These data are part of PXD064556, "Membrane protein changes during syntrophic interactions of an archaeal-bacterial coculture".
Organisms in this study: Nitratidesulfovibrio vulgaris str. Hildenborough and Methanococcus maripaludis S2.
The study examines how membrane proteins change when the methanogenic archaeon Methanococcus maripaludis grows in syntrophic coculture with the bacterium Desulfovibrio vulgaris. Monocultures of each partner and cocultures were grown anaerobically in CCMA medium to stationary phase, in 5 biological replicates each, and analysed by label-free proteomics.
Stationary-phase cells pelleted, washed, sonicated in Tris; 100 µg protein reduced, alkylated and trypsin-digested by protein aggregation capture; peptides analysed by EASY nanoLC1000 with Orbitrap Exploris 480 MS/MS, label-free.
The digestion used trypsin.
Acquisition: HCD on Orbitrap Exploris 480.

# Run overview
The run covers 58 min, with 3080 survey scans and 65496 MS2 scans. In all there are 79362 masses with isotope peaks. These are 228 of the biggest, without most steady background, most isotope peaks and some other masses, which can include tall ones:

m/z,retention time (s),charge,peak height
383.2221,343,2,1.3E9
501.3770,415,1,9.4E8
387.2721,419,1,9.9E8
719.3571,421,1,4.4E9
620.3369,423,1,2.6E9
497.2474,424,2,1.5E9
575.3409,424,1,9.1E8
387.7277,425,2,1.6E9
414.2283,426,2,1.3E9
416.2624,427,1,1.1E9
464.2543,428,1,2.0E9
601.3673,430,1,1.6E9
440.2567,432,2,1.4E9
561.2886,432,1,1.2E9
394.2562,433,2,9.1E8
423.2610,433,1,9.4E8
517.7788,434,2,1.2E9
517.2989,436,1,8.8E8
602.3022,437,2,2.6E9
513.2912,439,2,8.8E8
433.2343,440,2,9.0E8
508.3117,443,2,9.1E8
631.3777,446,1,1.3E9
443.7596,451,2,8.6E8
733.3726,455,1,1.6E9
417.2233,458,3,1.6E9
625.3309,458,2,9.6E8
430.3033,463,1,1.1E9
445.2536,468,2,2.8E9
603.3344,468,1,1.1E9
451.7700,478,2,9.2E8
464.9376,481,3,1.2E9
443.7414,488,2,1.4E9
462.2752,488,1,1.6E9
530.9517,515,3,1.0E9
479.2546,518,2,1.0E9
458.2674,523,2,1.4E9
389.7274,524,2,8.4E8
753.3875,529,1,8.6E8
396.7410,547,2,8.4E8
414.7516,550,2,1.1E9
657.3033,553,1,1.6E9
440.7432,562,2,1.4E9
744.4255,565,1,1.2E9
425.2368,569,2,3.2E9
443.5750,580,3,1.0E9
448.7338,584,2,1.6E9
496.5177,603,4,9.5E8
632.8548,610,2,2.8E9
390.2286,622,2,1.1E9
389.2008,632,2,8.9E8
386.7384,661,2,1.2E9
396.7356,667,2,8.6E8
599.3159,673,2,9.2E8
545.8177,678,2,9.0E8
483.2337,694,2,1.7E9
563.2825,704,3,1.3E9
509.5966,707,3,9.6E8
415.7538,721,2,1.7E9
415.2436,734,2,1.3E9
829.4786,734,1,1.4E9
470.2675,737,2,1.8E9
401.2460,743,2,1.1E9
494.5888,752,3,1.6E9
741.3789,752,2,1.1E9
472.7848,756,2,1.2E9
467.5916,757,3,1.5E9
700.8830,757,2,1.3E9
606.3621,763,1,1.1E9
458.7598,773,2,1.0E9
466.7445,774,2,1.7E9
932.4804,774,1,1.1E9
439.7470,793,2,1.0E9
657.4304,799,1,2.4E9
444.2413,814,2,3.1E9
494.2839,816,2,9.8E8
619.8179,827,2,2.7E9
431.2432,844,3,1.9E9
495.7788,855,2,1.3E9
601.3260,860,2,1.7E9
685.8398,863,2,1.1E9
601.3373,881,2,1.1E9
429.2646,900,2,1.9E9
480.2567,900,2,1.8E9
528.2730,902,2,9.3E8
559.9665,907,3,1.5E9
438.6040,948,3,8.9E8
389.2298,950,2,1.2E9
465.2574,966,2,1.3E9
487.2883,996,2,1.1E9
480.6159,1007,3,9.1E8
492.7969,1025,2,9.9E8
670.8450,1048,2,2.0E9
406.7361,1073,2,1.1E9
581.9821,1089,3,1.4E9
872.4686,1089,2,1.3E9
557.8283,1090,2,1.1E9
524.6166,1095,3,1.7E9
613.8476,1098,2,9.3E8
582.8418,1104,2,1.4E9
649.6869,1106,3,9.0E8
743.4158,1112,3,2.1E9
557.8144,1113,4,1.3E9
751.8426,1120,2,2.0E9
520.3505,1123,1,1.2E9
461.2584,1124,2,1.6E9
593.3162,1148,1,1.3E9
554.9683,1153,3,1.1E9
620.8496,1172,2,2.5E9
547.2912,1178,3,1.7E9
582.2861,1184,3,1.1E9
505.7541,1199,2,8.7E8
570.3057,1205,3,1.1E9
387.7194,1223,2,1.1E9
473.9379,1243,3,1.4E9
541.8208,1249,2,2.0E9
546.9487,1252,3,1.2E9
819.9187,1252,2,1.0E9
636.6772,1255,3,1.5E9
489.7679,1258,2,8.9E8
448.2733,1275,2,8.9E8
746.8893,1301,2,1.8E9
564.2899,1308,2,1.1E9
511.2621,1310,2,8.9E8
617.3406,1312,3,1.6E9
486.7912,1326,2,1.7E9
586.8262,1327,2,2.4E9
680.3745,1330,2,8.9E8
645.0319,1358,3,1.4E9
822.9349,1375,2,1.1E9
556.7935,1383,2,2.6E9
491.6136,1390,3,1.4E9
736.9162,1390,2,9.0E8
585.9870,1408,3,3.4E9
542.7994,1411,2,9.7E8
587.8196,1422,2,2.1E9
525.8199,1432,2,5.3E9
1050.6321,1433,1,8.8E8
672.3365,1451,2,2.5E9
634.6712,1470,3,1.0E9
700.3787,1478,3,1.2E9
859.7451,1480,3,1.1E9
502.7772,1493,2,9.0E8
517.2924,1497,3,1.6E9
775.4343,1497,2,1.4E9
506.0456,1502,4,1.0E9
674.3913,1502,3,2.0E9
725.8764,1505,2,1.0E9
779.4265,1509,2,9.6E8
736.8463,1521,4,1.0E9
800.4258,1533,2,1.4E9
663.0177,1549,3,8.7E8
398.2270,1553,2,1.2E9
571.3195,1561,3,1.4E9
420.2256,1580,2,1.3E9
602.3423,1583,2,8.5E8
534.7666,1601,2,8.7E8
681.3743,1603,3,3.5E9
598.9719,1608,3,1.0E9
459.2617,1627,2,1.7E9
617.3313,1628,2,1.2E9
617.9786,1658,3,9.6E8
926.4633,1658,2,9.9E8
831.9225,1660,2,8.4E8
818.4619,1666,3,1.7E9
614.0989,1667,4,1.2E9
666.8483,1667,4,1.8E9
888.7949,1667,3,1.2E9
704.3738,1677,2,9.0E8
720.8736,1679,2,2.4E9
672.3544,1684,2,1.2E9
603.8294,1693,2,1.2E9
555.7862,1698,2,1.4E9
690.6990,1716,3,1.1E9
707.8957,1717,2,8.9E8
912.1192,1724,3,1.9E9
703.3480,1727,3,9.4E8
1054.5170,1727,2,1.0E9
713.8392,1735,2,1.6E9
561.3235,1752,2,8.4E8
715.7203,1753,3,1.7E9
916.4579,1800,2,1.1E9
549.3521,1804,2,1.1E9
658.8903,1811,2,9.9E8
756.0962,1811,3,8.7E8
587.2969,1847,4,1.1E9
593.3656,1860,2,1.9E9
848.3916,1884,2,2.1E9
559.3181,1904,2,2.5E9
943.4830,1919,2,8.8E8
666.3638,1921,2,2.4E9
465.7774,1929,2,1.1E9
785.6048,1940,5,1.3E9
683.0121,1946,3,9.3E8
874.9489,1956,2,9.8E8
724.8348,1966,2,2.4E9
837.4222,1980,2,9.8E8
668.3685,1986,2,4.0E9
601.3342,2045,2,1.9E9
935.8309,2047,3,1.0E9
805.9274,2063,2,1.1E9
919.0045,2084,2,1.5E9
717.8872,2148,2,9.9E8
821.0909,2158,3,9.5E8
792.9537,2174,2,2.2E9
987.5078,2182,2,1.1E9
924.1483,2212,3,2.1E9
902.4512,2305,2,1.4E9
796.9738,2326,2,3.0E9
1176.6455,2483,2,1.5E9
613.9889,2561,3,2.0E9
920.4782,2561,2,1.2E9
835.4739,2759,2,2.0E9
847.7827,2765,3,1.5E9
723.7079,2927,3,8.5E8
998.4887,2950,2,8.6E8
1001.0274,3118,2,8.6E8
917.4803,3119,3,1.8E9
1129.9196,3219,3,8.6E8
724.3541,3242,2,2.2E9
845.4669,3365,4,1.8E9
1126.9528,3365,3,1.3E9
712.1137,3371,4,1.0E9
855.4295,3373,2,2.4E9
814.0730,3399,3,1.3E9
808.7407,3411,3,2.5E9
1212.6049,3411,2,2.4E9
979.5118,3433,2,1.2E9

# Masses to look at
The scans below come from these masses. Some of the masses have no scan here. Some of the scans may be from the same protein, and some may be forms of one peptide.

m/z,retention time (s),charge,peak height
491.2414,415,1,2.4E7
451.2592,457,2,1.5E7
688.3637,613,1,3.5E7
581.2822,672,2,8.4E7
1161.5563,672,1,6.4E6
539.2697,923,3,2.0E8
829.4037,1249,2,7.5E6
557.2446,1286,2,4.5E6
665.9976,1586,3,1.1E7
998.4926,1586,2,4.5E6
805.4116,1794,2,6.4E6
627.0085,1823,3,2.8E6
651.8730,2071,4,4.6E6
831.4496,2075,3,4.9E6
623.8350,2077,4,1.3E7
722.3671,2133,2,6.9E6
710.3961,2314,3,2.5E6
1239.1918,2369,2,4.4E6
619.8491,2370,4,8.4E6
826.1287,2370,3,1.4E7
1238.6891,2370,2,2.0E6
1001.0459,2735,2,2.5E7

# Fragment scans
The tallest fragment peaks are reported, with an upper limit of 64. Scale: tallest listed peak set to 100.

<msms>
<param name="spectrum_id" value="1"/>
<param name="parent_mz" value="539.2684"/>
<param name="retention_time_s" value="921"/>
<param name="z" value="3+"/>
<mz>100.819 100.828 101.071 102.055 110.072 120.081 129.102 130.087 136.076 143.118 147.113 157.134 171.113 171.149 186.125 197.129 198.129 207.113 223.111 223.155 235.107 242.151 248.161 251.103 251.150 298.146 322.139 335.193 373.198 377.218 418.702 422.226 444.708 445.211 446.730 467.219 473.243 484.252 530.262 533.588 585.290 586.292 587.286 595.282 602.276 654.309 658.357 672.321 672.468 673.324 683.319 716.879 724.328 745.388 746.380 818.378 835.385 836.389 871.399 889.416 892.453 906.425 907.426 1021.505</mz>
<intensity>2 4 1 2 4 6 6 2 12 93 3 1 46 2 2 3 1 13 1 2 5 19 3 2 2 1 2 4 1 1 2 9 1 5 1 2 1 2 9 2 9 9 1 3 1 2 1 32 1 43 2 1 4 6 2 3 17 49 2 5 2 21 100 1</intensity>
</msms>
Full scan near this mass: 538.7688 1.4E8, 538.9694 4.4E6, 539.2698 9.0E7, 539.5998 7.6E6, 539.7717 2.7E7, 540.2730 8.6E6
Ranking:
1. HISEQEFSGKYYK, 90%
From: Glutamyl-tRNA(Gln) amidotransferase subunit A (gatA, Q6LX43)
Peaks accounted for: 147.11 is y1, 473.24 is y3, 658.36 is y5, 745.39 is y6, 373.20 is y6^2, 892.45 is y7, 446.73 is y7^2, 1021.51 is y8, 683.32 is y11^2, 251.15 is b2, 467.22 is b4, 595.28 is b5, 298.15 is b5^2, 724.33 is b6, 871.40 is b7, 129.10 is y1-18, 130.09 is y1-17, 223.16 is a2, 533.59 is precursor-17^3, 101.07 is Imm-Q, 102.06 is Imm-E, 110.07 is Imm-H, 120.08 is Imm-F, 136.08 is Imm-Y
Likely co-fragmented peptide: GIAYSYSSTK [z=2] - 171.11 is b2, 242.15 is b3, 248.16 is y2, 335.19 is y3, 422.23 is y4, 585.29 is y5, 672.32 is y6, 835.39 is y7, 906.43 is y8

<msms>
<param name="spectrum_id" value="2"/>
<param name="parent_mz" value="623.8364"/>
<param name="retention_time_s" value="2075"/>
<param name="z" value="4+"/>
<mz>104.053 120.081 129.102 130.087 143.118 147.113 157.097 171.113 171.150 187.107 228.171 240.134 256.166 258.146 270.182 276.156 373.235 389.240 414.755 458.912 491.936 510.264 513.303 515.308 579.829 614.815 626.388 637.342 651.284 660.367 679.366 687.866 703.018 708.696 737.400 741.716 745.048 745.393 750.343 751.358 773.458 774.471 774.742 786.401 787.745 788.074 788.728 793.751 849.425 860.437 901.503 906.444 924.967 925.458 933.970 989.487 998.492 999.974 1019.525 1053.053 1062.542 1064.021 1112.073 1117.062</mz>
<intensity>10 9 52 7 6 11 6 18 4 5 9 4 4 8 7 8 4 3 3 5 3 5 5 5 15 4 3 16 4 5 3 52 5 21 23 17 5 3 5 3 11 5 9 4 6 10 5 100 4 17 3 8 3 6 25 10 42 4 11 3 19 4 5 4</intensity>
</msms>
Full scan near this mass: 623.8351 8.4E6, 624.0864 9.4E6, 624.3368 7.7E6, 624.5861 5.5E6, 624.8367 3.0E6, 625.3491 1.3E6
Ranking:
1. IGVVKEFMDVTDEKIRNEIEK, 99%
From: Glutamyl-tRNA(Gln) amidotransferase subunit A (gatA, Q6LX43)
Peaks accounted for: 147.11 is y1, 276.16 is y2, 389.24 is y3, 515.31 is y8^2, 579.83 is y9^2, 637.34 is y10^2, 687.87 is y11^2, 458.91 is y11^3, 737.40 is y12^2, 491.94 is y12^3, 860.44 is y14^2, 933.97 is y15^2, 998.49 is y16^2, 1062.54 is y17^2, 708.70 is y17^3, 1112.07 is y18^2, 741.72 is y18^3, 774.74 is y19^3, 793.75 is y20^3, 171.11 is b2, 270.18 is b3, 626.39 is b6, 773.46 is b7, 1019.53 is b9, 510.26 is b9^2, 129.10 is y1-18, 130.09 is y1-17, 258.15 is y2-18, 786.40 is y13-17^2, 924.97 is y15-18^2, 925.46 is y15-17^2, 989.49 is y16-18^2, 143.12 is a2, 157.10 is internal GV, 228.17 is internal VK, 256.17 is internal GVV, 104.05 is Imm-M, 120.08 is Imm-F

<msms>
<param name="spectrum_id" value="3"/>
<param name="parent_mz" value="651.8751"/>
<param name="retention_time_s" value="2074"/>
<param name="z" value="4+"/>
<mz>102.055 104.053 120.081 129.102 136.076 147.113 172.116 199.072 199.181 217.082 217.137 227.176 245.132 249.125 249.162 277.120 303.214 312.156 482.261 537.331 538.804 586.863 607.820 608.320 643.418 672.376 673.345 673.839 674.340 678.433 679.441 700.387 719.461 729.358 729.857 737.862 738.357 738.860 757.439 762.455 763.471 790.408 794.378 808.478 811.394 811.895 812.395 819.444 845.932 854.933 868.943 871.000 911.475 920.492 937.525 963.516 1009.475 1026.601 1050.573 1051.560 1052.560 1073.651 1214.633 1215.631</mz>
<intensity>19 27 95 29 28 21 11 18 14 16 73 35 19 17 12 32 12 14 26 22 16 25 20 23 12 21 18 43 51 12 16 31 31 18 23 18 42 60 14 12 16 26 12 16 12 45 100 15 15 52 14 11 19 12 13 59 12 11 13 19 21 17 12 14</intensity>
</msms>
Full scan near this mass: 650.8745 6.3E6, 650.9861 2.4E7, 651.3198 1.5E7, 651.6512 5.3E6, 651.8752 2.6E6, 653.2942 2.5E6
Ranking:
1. KEMLGLFNSADLIVGPTVPKLPHK, 90%
From: Glutamyl-tRNA(Gln) amidotransferase subunit A (gatA, Q6LX43)
Peaks accounted for: 147.11 is y1, 719.46 is y6, 1073.65 is y10, 537.33 is y10^2, 586.86 is y11^2, 672.38 is b6, 819.44 is b7, 129.10 is y1-18, 102.06 is Imm-E, 104.05 is Imm-M, 120.08 is Imm-F

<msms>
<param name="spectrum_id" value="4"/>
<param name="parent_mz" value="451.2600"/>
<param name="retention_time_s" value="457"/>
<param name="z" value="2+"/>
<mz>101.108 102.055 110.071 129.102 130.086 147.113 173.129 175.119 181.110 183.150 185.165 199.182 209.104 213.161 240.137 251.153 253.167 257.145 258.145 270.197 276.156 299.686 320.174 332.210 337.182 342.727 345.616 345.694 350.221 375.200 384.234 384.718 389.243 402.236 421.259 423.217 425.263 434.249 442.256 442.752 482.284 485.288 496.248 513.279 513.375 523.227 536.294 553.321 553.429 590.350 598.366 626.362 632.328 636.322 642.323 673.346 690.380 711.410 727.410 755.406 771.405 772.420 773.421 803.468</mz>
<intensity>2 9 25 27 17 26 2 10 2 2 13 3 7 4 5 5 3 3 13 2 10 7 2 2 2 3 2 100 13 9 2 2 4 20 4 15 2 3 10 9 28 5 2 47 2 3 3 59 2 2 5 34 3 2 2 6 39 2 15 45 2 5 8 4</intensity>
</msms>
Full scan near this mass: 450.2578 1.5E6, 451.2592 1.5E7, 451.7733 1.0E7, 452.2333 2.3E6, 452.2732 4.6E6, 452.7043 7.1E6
Compared with scan 2, the neutral mass is about 1590.81 Da lighter. The peaks in common include scan 2's y1, y2 and y3.
Ranking:
1. IRNEIEK, 98%
From: Glutamyl-tRNA(Gln) amidotransferase subunit A (gatA, Q6LX43)
Peaks accounted for: 147.11 is y1, 276.16 is y2, 389.24 is y3, 632.33 is y5, 270.20 is b2, 384.23 is b3, 513.28 is b4, 257.15 is b4^2, 626.36 is b5, 755.41 is b6, 129.10 is y1-18, 130.09 is y1-17, 258.15 is y2-18, 771.41 is y6-17, 253.17 is b2-17, 496.25 is b4-17, 485.29 is a4, 598.37 is a5, 727.41 is a6, 442.26 is precursor-18^2, 442.75 is precursor-17^2, 101.11 is Imm-K, 102.06 is Imm-E

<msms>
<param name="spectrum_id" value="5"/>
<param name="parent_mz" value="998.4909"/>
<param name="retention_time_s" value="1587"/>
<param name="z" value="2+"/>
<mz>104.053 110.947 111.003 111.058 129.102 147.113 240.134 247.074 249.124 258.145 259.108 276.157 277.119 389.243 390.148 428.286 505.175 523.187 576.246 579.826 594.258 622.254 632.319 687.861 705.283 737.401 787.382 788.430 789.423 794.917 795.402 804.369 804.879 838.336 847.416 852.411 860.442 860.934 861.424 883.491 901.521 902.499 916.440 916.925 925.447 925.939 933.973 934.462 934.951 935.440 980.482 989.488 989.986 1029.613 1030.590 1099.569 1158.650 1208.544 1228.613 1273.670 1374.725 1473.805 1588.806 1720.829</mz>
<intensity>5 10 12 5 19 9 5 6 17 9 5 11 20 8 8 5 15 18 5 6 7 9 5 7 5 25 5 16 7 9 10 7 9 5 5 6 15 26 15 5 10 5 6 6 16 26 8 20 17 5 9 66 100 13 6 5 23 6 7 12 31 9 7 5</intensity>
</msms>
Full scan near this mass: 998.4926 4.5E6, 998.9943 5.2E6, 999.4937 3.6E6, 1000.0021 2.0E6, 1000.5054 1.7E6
Relative to scan 2, this peptide measures about 496.35 Da lighter. Recurring here: that scan's y1, y2, y3, y9^2, y11^2, y12^2, y14^2 and y15^2. Moved by the same mass: that scan's b9 to 523.19 (b4 here).
Ranking:
1. EFMDVTDEKIRNEIEK, 99%
From: Glutamyl-tRNA(Gln) amidotransferase subunit A (gatA, Q6LX43)
Peaks accounted for: 147.11 is y1, 276.16 is y2, 389.24 is y3, 632.32 is y5, 788.43 is y6, 901.52 is y7, 1029.61 is y8, 1158.65 is y9, 579.83 is y9^2, 1273.67 is y10, 1374.73 is y11, 687.86 is y11^2, 1473.81 is y12, 737.40 is y12^2, 1588.81 is y13, 794.92 is y13^2, 860.44 is y14^2, 933.97 is y15^2, 277.12 is b2, 523.19 is b4, 622.25 is b5, 838.34 is b7, 1208.54 is b10, 804.37 is b13^2, 1720.83 is b14, 925.45 is b15^2, 129.10 is y1-18, 258.15 is y2-18, 883.49 is y7-18, 259.11 is b2-18, 390.15 is b3-18, 505.18 is b4-18, 705.28 is b6-18, 852.41 is b14-17^2, 916.44 is b15-18^2, 916.93 is b15-17^2, 249.12 is a2, 594.26 is a5, 989.49 is precursor-18^2, 989.99 is precursor-17^2, 247.07 is internal MD, 104.05 is Imm-M

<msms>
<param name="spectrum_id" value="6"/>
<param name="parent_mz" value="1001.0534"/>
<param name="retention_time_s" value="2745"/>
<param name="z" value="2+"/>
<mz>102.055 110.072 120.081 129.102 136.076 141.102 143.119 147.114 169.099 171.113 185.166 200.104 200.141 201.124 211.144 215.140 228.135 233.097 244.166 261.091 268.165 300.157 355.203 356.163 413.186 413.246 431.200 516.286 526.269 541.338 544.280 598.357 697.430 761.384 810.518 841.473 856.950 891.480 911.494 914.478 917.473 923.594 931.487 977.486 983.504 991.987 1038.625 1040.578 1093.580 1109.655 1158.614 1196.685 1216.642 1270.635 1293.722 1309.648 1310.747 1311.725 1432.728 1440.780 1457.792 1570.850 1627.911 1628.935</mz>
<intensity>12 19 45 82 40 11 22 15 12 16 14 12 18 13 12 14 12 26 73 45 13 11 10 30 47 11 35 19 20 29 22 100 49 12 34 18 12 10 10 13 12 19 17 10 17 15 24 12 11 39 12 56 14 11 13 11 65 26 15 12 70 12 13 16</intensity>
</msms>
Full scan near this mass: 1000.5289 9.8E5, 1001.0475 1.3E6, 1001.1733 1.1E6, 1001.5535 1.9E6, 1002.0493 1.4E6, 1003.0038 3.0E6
Ranking:
1. EMLGLFNSADLIVGPTVPK, 90%
From: Glutamyl-tRNA(Gln) amidotransferase subunit A (gatA, Q6LX43)
Peaks accounted for: 147.11 is y1, 244.17 is y2, 541.34 is y5, 598.36 is y6, 697.43 is y7, 810.52 is y8, 923.59 is y9, 1038.63 is y10, 1109.66 is y11, 1196.69 is y12, 1310.75 is y13, 1457.79 is y14, 1627.91 is y16, 261.09 is b2, 431.20 is b4, 544.28 is b5, 129.10 is y1-18, 1293.72 is y13-17, 1440.78 is y14-17, 356.16 is b3-18, 413.19 is b4-18, 526.27 is b5-18, 102.06 is a1, 233.10 is a2, 516.29 is a5, 143.12 is internal LG-28, 171.11 is internal LG, 201.12 is internal TV, 300.16 is internal ADL, 120.08 is Imm-F

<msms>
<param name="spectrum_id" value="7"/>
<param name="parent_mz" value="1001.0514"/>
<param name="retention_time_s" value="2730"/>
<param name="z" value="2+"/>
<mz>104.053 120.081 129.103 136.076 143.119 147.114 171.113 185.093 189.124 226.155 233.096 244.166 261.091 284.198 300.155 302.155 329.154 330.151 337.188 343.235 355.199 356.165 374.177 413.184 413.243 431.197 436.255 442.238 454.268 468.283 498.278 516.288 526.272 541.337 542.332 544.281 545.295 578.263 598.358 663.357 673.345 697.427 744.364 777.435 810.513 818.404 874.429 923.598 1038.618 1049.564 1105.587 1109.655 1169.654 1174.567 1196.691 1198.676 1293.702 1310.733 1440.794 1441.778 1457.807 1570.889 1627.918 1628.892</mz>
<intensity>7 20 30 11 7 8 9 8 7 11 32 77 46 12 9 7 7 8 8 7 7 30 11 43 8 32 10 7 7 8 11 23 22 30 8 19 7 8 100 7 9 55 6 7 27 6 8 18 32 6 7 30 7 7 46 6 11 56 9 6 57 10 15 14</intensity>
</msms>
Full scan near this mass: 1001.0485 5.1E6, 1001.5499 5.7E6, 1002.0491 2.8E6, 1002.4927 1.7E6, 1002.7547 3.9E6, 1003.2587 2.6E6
Same precursor as scan 6 and at about the same time. Recurring here: that scan's y8, y9, y10, y11, y12, y13, y14 and y16.
Ranking:
1. EMLGLFNSADLIVGPTVPK, 90%
From: Glutamyl-tRNA(Gln) amidotransferase subunit A (gatA, Q6LX43)
Peaks accounted for: 147.11 is y1, 244.17 is y2, 343.24 is y3, 541.34 is y5, 598.36 is y6, 697.43 is y7, 810.51 is y8, 923.60 is y9, 1038.62 is y10, 1109.66 is y11, 1196.69 is y12, 1310.73 is y13, 1457.81 is y14, 1570.89 is y15, 1627.92 is y16, 261.09 is b2, 374.18 is b3, 431.20 is b4, 544.28 is b5, 129.10 is y1-18, 226.16 is y2-18, 1293.70 is y13-17, 1440.79 is y14-17, 777.44 is y15-17^2, 356.17 is b3-18, 413.18 is b4-18, 526.27 is b5-18, 673.35 is b6-18, 233.10 is a2, 516.29 is a5, 143.12 is internal LG-28, 171.11 is internal LG, 284.20 is internal LGL, 300.16 is internal ADL, 302.16 is internal MLG, 355.20 is internal VGPT, 413.24 is internal ADLI, 104.05 is Imm-M, 120.08 is Imm-F

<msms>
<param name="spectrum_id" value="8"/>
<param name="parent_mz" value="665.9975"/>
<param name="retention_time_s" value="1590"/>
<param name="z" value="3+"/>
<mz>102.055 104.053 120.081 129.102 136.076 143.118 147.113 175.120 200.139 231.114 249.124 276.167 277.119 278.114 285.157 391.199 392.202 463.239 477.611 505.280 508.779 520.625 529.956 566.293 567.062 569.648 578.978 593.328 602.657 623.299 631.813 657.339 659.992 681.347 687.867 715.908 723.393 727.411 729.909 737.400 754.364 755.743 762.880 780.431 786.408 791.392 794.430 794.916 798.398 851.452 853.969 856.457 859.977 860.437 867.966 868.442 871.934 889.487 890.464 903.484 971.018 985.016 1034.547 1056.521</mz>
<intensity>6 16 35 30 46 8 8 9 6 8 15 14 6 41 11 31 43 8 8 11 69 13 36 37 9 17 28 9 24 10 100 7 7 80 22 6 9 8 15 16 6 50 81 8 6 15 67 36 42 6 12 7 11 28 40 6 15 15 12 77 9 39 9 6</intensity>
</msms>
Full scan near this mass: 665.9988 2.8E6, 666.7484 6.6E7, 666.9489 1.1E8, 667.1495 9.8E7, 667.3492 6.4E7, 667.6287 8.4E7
The same neutral mass as scan 5, in a different charge state and at about the same time. Shared peaks include that scan's b2, y1, y11^2, y12^2, y13^2 and y14^2.
Ranking:
1. EFMDVTDEKIRNEIEK, 90%
From: Glutamyl-tRNA(Gln) amidotransferase subunit A (gatA, Q6LX43)
Peaks accounted for: 147.11 is y1, 687.87 is y11^2, 737.40 is y12^2, 794.92 is y13^2, 860.44 is y14^2, 277.12 is b2, 129.10 is y1-18, 786.41 is y13-17^2, 102.06 is a1, 249.12 is a2, 659.99 is precursor-18^3, 104.05 is Imm-M, 120.08 is Imm-F

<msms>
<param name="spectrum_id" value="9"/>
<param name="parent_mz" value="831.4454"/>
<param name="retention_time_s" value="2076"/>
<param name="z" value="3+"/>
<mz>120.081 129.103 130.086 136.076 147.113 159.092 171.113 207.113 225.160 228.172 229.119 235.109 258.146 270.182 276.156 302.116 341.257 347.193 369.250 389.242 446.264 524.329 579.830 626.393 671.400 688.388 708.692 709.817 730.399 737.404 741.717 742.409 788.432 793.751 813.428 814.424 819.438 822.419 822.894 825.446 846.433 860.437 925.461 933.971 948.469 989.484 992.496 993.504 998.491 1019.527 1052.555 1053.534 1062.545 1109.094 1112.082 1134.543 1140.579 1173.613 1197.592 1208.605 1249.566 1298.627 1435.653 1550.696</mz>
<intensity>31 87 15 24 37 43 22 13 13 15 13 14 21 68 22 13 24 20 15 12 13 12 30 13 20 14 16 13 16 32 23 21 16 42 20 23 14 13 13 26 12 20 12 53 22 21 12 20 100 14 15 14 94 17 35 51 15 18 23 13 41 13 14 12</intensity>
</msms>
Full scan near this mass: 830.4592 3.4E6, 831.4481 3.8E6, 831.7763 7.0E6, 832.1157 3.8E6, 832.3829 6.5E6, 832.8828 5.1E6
The same neutral mass as scan 2, in a different charge state and at about the same time. Shared peaks include scan 2's y12^2, y14^2, y15^2, y16^2, y17^2, y18^2, y18^3 and y20^3.
Ranking:
1. IGVVKEFMDVTDEKIRNEIEK, 99%
From: Glutamyl-tRNA(Gln) amidotransferase subunit A (gatA, Q6LX43)
Peaks accounted for: 147.11 is y1, 276.16 is y2, 389.24 is y3, 788.43 is y6, 579.83 is y9^2, 737.40 is y12^2, 860.44 is y14^2, 933.97 is y15^2, 998.49 is y16^2, 1062.55 is y17^2, 1112.08 is y18^2, 741.72 is y18^3, 793.75 is y20^3, 171.11 is b2, 270.18 is b3, 369.25 is b4, 626.39 is b6, 1019.53 is b9, 1052.56 is b18^2, 1109.09 is b19^2, 1173.61 is b20^2, 129.10 is y1-18, 130.09 is y1-17, 258.15 is y2-18, 925.46 is y15-17^2, 989.48 is y16-18^2, 1053.53 is y17-18^2, 341.26 is a4, 825.45 is precursor-18^3, 228.17 is internal VK, 120.08 is Imm-F
Likely co-fragmented peptide: IDWDGEEMELVAEK [z=2] - 229.12 is b2, 347.19 is y3, 446.26 is y4, 688.39 is y6, 948.47 is y8, 1134.54 is y10, 1249.57 is y11, 1435.65 is y12

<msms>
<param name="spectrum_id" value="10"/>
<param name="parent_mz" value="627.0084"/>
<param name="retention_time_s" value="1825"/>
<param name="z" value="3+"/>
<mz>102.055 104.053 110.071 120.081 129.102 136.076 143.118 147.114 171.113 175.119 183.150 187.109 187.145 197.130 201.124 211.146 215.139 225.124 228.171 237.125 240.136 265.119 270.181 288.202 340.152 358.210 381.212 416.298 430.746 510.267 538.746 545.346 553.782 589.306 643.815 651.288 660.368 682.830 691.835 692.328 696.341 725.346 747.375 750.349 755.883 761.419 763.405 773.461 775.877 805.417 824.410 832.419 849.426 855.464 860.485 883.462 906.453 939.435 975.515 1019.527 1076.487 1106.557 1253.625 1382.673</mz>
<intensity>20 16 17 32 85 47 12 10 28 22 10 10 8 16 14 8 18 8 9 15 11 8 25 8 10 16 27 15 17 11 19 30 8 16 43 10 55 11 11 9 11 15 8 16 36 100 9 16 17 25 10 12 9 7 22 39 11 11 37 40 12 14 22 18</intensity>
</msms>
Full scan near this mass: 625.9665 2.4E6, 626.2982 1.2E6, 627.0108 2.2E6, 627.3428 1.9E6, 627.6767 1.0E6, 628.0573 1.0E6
Relative to scan 9, the neutral mass is about 613.31 Da lighter. Shared peaks include that scan's b2, b3 and b9. Shifted by that mass, divided by the ion's charge: scan 9's y6 to 175.12 (y1 here), y12^2 to 430.75 (y7^2 here), y14^2 to 553.78 (y9^2 here), y16^2 to 691.84 (y11^2 here), y17^2 to 755.88 (y12^2 here).
Ranking:
1. IGVVKEFMDVTDEKIR, 99%
From: Glutamyl-tRNA(Gln) amidotransferase subunit A (gatA, Q6LX43)
Peaks accounted for: 175.12 is y1, 288.20 is y2, 416.30 is y3, 545.35 is y4, 660.37 is y5, 761.42 is y6, 381.21 is y6^2, 860.49 is y7, 430.75 is y7^2, 975.52 is y8, 1106.56 is y9, 553.78 is y9^2, 1253.63 is y10, 1382.67 is y11, 691.84 is y11^2, 755.88 is y12^2, 805.42 is y13^2, 883.46 is y15^2, 171.11 is b2, 270.18 is b3, 773.46 is b7, 1019.53 is b9, 510.27 is b9^2, 682.83 is y11-18^2, 747.38 is y12-17^2, 143.12 is a2, 201.12 is internal VT, 228.17 is internal VK, 102.06 is Imm-E, 104.05 is Imm-M, 120.08 is Imm-F

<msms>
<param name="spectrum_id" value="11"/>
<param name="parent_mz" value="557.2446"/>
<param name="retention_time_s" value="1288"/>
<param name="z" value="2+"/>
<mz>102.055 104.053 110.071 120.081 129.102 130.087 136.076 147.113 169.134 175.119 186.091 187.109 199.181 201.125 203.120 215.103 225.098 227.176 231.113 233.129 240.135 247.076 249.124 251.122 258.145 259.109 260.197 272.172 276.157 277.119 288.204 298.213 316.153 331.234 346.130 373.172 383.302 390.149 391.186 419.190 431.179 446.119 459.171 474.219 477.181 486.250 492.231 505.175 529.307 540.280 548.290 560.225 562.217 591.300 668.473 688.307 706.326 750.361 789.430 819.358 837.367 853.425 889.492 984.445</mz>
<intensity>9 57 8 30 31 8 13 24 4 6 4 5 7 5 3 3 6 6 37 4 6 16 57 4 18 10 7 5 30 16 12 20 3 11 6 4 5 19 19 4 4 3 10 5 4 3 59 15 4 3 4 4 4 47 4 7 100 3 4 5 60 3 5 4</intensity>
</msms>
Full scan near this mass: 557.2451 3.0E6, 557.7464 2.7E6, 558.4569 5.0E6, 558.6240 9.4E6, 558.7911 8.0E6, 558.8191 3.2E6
Against scan 5, the neutral mass is about 882.49 Da lighter. Recurring here: that scan's b2, y1 and y2. Shifted by that mass, divided by the ion's charge: scan 5's y10 to 391.19 (y3 here), y11 to 492.23 (y4 here), y12 to 591.30 (y5 here), y13 to 706.33 (y6 here), y14^2 to 419.19 (y7^2 here).
Ranking:
1. EFMDVTDEK, 99%
From: Glutamyl-tRNA(Gln) amidotransferase subunit A (gatA, Q6LX43)
Peaks accounted for: 147.11 is y1, 276.16 is y2, 391.19 is y3, 492.23 is y4, 591.30 is y5, 706.33 is y6, 837.37 is y7, 419.19 is y7^2, 984.45 is y8, 277.12 is b2, 129.10 is y1-18, 130.09 is y1-17, 258.15 is y2-18, 373.17 is y3-18, 474.22 is y4-18, 819.36 is y7-18, 259.11 is b2-18, 390.15 is b3-18, 505.18 is b4-18, 102.06 is a1, 249.12 is a2, 187.11 is internal DV-28, 201.13 is internal VT, 215.10 is internal DV, 247.08 is internal MD, 316.15 is internal DVT, 431.18 is internal DVTD, 104.05 is Imm-M, 120.08 is Imm-F

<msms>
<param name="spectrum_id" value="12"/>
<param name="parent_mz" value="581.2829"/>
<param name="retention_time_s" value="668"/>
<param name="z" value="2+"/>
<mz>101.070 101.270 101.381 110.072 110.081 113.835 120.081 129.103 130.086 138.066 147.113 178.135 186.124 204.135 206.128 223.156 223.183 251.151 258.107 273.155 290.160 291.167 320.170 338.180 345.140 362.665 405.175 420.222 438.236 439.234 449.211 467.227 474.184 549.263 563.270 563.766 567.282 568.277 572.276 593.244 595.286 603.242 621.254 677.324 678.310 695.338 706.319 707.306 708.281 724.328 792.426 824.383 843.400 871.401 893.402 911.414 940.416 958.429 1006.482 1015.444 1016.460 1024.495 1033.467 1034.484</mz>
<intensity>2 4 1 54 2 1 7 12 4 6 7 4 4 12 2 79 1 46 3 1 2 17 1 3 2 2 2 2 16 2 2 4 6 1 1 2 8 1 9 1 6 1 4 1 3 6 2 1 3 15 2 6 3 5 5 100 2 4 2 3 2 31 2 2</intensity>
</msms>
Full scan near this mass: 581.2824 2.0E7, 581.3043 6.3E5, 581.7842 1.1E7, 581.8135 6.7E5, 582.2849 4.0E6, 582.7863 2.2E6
Compared with scan 1, this peptide measures about 454.23 Da lighter. Shared peaks include that scan's b2, b4, b5, b6, b7 and y1. Moved by the same mass: that scan's y8 to 567.28 (y5 here).
Ranking:
1. HISEQEFSGK, 99%
From: Glutamyl-tRNA(Gln) amidotransferase subunit A (gatA, Q6LX43)
Peaks accounted for: 147.11 is y1, 204.14 is y2, 291.17 is y3, 438.24 is y4, 567.28 is y5, 695.34 is y6, 824.38 is y7, 911.41 is y8, 1024.50 is y9, 251.15 is b2, 338.18 is b3, 467.23 is b4, 595.29 is b5, 724.33 is b6, 362.67 is b6^2, 871.40 is b7, 958.43 is b8, 1015.44 is b9, 129.10 is y1-18, 130.09 is y1-17, 186.12 is y2-18, 273.16 is y3-18, 420.22 is y4-18, 549.26 is y5-18, 677.32 is y6-18, 678.31 is y6-17, 893.40 is y8-18, 1006.48 is y9-18, 320.17 is b3-18, 449.21 is b4-18, 706.32 is b6-18, 707.31 is b6-17, 940.42 is b8-18, 223.16 is a2, 439.23 is a4, 843.40 is a7, 572.28 is precursor-18^2, 258.11 is internal EQ, 345.14 is internal SEQ, 474.18 is internal SEQE, 101.07 is Imm-Q, 110.07 is Imm-H, 120.08 is Imm-F

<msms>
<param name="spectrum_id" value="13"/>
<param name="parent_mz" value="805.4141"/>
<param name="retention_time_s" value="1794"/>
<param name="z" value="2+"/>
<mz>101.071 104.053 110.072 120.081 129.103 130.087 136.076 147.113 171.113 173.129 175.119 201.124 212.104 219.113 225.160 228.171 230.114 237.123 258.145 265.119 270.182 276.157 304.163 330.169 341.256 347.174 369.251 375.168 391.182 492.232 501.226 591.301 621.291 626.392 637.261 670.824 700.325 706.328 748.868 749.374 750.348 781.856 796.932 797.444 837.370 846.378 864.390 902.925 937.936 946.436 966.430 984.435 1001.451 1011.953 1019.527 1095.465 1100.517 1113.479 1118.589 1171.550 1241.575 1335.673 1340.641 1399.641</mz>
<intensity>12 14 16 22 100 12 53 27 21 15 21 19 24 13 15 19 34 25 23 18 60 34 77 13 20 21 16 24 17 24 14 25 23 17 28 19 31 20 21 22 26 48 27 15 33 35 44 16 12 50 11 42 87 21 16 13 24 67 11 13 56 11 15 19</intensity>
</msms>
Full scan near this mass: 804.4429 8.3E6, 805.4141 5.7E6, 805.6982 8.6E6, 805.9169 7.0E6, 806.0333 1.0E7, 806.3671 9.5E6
Against scan 10, the neutral mass is about 269.19 Da lighter. Recurring here: scan 10's b2, b3 and b9. Shifted by that mass: scan 10's y3 to 147.11 (y1 here), y4 to 276.16 (y2 here), y5 to 391.18 (y3 here), y6 to 492.23 (y4 here), y7 to 591.30 (y5 here).
Ranking:
1. IGVVKEFMDVTDEK, 99%
From: Glutamyl-tRNA(Gln) amidotransferase subunit A (gatA, Q6LX43)
Peaks accounted for: 147.11 is y1, 276.16 is y2, 391.18 is y3, 492.23 is y4, 591.30 is y5, 706.33 is y6, 837.37 is y7, 984.44 is y8, 1113.48 is y9, 1241.58 is y10, 621.29 is y10^2, 1340.64 is y11, 670.82 is y11^2, 748.87 is y13^2, 171.11 is b2, 270.18 is b3, 369.25 is b4, 626.39 is b6, 1019.53 is b9, 1118.59 is b10, 129.10 is y1-18, 130.09 is y1-17, 258.15 is y2-18, 966.43 is y8-18, 1095.47 is y9-18, 341.26 is a4, 104.05 is Imm-M, 120.08 is Imm-F, 749.37 is y13^2+i
Likely co-fragmented peptide: GATYMSLEYGGNAVHNLSMDER [z=3] - 175.12 is y1, 230.11 is b3, 304.16 is y2, 637.26 is y5, 750.35 is y6, 864.39 is y7, 1001.45 is y8, 1100.52 is y9, 1171.55 is y10, 1399.64 is y13

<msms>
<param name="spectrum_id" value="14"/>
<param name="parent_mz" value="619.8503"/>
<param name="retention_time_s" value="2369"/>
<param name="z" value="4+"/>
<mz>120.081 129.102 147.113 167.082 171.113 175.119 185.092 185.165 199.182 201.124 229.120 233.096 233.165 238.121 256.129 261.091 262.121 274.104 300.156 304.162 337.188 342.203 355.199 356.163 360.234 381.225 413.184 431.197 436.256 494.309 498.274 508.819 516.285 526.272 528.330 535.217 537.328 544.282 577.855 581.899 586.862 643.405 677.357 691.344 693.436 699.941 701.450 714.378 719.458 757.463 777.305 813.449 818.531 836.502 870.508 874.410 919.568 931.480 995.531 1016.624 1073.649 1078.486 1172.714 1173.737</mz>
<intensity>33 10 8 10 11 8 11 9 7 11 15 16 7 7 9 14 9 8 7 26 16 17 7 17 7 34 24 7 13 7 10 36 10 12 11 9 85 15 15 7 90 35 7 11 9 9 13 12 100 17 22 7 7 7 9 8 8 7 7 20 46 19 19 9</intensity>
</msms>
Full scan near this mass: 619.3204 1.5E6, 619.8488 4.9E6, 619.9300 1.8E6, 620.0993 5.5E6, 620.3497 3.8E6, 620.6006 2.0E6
Compared with scan 3, the neutral mass is about 128.10 Da lighter. Shared peaks include that scan's y1, y6, y10, y10^2 and y11^2. Moved by the same mass: that scan's b6 to 544.28 (b5 here), b7 to 691.34 (b6 here).
Ranking:
1. EMLGLFNSADLIVGPTVPKLPHK, 99%
From: Glutamyl-tRNA(Gln) amidotransferase subunit A (gatA, Q6LX43)
Peaks accounted for: 147.11 is y1, 381.23 is y3, 494.31 is y4, 719.46 is y6, 360.23 is y6^2, 818.53 is y7, 919.57 is y8, 1016.62 is y9, 508.82 is y9^2, 1073.65 is y10, 537.33 is y10^2, 1172.71 is y11, 586.86 is y11^2, 643.41 is y12^2, 699.94 is y13^2, 757.46 is y14^2, 836.50 is y16^2, 261.09 is b2, 431.20 is b4, 544.28 is b5, 691.34 is b6, 1078.49 is b10, 129.10 is y1-18, 528.33 is y10-18^2, 577.86 is y11-18^2, 356.16 is b3-18, 413.18 is b4-18, 526.27 is b5-18, 874.41 is b8-18, 233.10 is a2, 516.29 is a5, 171.11 is internal LG, 201.12 is internal TV, 229.12 is internal DL, 238.12 is internal GPT-18, 256.13 is internal GPT, 262.12 is internal FN, 274.10 is internal SAD, 300.16 is internal ADL, 342.20 is internal DLI, 355.20 is internal VGPT, 120.08 is Imm-F

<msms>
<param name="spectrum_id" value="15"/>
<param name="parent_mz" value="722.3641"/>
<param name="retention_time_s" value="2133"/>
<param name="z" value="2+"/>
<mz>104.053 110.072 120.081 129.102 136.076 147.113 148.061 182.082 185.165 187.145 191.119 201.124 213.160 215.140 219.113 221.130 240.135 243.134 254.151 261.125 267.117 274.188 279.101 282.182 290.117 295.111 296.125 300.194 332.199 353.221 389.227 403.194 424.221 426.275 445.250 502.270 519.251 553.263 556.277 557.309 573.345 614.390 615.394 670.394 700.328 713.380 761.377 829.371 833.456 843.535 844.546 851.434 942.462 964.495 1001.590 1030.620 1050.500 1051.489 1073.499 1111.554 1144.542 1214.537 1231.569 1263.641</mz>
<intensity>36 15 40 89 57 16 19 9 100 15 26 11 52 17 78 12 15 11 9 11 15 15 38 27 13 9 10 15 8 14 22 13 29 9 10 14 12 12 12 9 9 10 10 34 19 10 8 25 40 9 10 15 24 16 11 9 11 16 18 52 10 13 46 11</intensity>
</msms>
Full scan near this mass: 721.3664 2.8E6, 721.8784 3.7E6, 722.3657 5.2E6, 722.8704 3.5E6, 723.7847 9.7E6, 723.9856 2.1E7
Ranking:
1. VLSAMIEFEKNY, 99%
From: Glutamyl-tRNA(Gln) amidotransferase subunit A (gatA, Q6LX43)
Peaks accounted for: 182.08 is y1, 296.13 is y2, 424.22 is y3, 553.26 is y4, 700.33 is y5, 829.37 is y6, 942.46 is y7, 1073.50 is y8, 1144.54 is y9, 1231.57 is y10, 213.16 is b2, 300.19 is b3, 502.27 is b5, 279.10 is y2-17, 1214.54 is y10-17, 282.18 is b3-18, 353.22 is b4-18, 185.17 is a2, 201.12 is internal LS, 215.14 is internal IE-28, 243.13 is internal IE, 290.12 is internal SAM, 104.05 is Imm-M, 120.08 is Imm-F, 136.08 is Imm-Y
Likely co-fragmented peptide: FAIPYKPAIYME [z=2] - 148.06 is y1, 219.11 is b2, 332.20 is b3, 851.43 is y7, 1001.59 is b9, 1111.55 is y9

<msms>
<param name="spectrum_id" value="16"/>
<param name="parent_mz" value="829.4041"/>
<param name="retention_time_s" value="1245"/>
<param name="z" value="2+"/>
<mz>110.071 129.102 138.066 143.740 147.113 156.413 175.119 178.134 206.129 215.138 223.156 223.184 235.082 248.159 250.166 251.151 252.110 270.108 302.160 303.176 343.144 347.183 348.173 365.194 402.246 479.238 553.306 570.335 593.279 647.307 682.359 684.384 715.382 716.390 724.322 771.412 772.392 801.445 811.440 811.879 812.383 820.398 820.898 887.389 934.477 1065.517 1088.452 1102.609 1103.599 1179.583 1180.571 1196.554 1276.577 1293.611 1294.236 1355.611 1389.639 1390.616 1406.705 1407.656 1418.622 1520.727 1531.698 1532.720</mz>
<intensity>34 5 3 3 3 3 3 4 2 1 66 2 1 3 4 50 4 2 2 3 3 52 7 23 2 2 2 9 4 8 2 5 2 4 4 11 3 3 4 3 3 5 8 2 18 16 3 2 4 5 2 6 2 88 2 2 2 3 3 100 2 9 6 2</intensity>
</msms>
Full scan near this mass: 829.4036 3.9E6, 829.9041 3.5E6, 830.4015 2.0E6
Ranking:
1. HISEQEFSGK[Acetyl]YYK, 35%
2. another sequence or form, 65%
From: Glutamyl-tRNA(Gln) amidotransferase subunit A (gatA, Q6LX43), if the peptide is right
Peaks accounted for: 147.11 is y1, 934.48 is y7, 1407.66 is y11, 1520.73 is y12, 251.15 is b2, 724.32 is b6, 593.28 is b10^2, 129.10 is y1-18, 1389.64 is y11-18, 1390.62 is y11-17, 223.16 is a2, 820.40 is precursor-18^2, 110.07 is Imm-H, 820.90 is precursor-18^2+i

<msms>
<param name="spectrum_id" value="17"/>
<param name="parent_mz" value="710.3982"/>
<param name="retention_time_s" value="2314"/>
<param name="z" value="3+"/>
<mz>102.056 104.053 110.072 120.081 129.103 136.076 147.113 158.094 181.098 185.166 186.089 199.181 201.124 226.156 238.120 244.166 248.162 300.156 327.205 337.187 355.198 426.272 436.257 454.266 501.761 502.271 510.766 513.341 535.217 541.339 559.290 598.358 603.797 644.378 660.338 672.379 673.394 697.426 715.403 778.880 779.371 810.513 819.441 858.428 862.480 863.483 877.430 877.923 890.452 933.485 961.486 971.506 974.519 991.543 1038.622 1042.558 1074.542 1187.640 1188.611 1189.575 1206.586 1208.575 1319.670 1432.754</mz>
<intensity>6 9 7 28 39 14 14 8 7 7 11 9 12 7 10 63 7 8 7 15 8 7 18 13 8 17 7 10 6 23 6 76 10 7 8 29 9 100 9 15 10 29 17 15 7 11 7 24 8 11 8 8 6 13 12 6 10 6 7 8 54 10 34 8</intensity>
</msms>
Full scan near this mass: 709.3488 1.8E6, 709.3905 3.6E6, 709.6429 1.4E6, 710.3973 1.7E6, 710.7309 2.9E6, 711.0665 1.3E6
Against scan 6, this peptide measures about 128.08 Da heavier. Shared peaks include scan 6's y1, y2, y5, y6, y7, y8 and y10. Moved by the same mass: scan 6's b4 to 559.29 (b5 here).
Ranking:
1. KEMLGLFNSADLIVGPTVPK, 99%
From: Glutamyl-tRNA(Gln) amidotransferase subunit A (gatA, Q6LX43)
Peaks accounted for: 147.11 is y1, 244.17 is y2, 541.34 is y5, 598.36 is y6, 697.43 is y7, 810.51 is y8, 1038.62 is y10, 502.27 is b4, 559.29 is b5, 672.38 is b6, 819.44 is b7, 933.49 is b8, 510.77 is b9^2, 1206.59 is b11, 603.80 is b11^2, 1319.67 is b12, 660.34 is b12^2, 1432.75 is b13, 129.10 is y1-18, 226.16 is y2-18, 426.27 is y4-18, 862.48 is y17-17^2, 186.09 is b3-18^2, 501.76 is b9-18^2, 644.38 is a6, 201.12 is internal TV, 300.16 is internal ADL, 355.20 is internal VGPT, 102.06 is Imm-E, 104.05 is Imm-M, 120.08 is Imm-F

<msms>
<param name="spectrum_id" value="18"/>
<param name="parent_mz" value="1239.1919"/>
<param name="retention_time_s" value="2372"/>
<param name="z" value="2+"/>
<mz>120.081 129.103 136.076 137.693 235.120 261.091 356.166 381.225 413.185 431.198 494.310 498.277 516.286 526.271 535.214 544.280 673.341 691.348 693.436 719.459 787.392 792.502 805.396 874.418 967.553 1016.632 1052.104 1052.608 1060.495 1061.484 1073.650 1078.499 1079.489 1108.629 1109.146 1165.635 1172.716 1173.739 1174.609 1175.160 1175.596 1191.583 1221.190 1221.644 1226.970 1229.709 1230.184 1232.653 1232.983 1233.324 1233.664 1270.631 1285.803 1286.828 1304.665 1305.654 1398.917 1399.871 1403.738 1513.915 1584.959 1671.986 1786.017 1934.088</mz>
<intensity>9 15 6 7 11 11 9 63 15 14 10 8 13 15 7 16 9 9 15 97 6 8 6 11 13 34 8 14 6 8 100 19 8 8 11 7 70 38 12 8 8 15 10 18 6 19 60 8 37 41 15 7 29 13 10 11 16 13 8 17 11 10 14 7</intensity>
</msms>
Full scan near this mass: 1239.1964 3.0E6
Ranking:
1. EMLGLFNSADLIVGPTVPKLPHK with an M+1 precursor, 99%
From: Glutamyl-tRNA(Gln) amidotransferase subunit A (gatA, Q6LX43)
Peaks accounted for: 381.23 is y3, 494.31 is y4, 719.46 is y6, 1016.63 is y9, 1073.65 is y10, 1172.72 is y11, 1285.80 is y12, 1513.92 is y14, 1584.96 is y15, 1671.99 is y16, 1786.02 is y17, 1052.10 is y20^2, 261.09 is b2, 431.20 is b4, 544.28 is b5, 691.35 is b6, 805.40 is b7, 1078.50 is b10, 1191.58 is b11, 1304.67 is b12, 1403.74 is b13, 1165.64 is b22^2, 129.10 is y1-18, 356.17 is b3-18, 413.19 is b4-18, 526.27 is b5-18, 673.34 is b6-18, 787.39 is b7-18, 874.42 is b8-18, 1060.50 is b10-18, 516.29 is a5, 1230.18 is precursor-17^2, 235.12 is internal PH, 120.08 is Imm-F, 1052.61 is y20^2+i

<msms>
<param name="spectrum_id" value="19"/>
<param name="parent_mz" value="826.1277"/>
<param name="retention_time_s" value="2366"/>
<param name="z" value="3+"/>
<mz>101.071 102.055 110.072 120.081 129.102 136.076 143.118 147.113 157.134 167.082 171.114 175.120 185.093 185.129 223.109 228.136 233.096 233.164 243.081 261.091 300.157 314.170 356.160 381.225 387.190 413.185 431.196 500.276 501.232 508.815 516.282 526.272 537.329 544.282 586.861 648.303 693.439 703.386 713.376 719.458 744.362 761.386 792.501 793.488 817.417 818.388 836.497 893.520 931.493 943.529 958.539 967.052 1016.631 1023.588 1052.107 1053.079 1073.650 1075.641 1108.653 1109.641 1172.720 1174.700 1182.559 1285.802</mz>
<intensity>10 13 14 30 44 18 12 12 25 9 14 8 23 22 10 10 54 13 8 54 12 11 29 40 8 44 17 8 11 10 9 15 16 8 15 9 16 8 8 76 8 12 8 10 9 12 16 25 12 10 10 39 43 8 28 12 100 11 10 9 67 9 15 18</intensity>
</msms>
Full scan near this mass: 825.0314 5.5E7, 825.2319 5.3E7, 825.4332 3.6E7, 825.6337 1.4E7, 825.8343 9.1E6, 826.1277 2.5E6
Same neutral mass as scan 14, in a different charge state and at about the same time. Recurring here: scan 14's y6, y9, y9^2, y10, y10^2, y11, y11^2 and y16^2.
Ranking:
1. EMLGLFNSADLIVGPTVPKLPHK, 99%
From: Glutamyl-tRNA(Gln) amidotransferase subunit A (gatA, Q6LX43)
Peaks accounted for: 147.11 is y1, 381.23 is y3, 719.46 is y6, 1016.63 is y9, 508.82 is y9^2, 1073.65 is y10, 537.33 is y10^2, 1172.72 is y11, 586.86 is y11^2, 1285.80 is y12, 836.50 is y16^2, 893.52 is y17^2, 967.05 is y18^2, 1023.59 is y19^2, 1052.11 is y20^2, 1108.65 is y21^2, 261.09 is b2, 431.20 is b4, 544.28 is b5, 129.10 is y1-18, 958.54 is y18-17^2, 243.08 is b2-18, 356.16 is b3-18, 413.19 is b4-18, 526.27 is b5-18, 102.06 is a1, 233.10 is a2, 516.28 is a5, 143.12 is internal LG-28, 171.11 is internal LG, 300.16 is internal ADL, 387.19 is internal SADL, 110.07 is Imm-H, 120.08 is Imm-F

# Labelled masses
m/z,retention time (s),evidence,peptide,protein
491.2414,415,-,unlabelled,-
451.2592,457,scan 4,IRNEIEK,gatA
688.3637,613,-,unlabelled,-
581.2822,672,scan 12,HISEQEFSGK,gatA
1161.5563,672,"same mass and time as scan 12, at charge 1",HISEQEFSGK,gatA
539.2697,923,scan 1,HISEQEFSGKYYK,gatA
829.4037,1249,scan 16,HISEQEFSGK[Acetyl]YYK (only a guess),"gatA, if the peptide is right"
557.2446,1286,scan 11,EFMDVTDEK,gatA
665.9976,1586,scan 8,EFMDVTDEKIRNEIEK,gatA
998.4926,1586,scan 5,EFMDVTDEKIRNEIEK,gatA
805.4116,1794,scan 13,IGVVKEFMDVTDEK,gatA
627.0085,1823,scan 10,IGVVKEFMDVTDEKIR,gatA
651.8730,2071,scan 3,KEMLGLFNSADLIVGPTVPKLPHK,gatA
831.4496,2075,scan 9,IGVVKEFMDVTDEKIRNEIEK,gatA
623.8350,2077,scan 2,IGVVKEFMDVTDEKIRNEIEK,gatA
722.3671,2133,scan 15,VLSAMIEFEKNY,gatA
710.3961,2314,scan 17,KEMLGLFNSADLIVGPTVPK,gatA
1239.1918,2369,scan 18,EMLGLFNSADLIVGPTVPKLPHK with an M+1 precursor,gatA
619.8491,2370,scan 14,EMLGLFNSADLIVGPTVPKLPHK,gatA
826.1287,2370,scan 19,EMLGLFNSADLIVGPTVPKLPHK,gatA
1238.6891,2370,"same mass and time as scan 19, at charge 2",EMLGLFNSADLIVGPTVPKLPHK,gatA
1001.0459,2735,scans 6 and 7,EMLGLFNSADLIVGPTVPK,gatA

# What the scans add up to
- Scans 1, 2, 3, 4, 5, 6, 7, 8, 9, 10, 11, 12, 13, 14, 15, 17, 18 and 19: 13 peptides of Glutamyl-tRNA(Gln) amidotransferase subunit A (gatA, Q6LX43). These scans cover residues 232-252, 320-332, 343-366 and 420-431 of its 431 residues. Scan 16 may belong here too.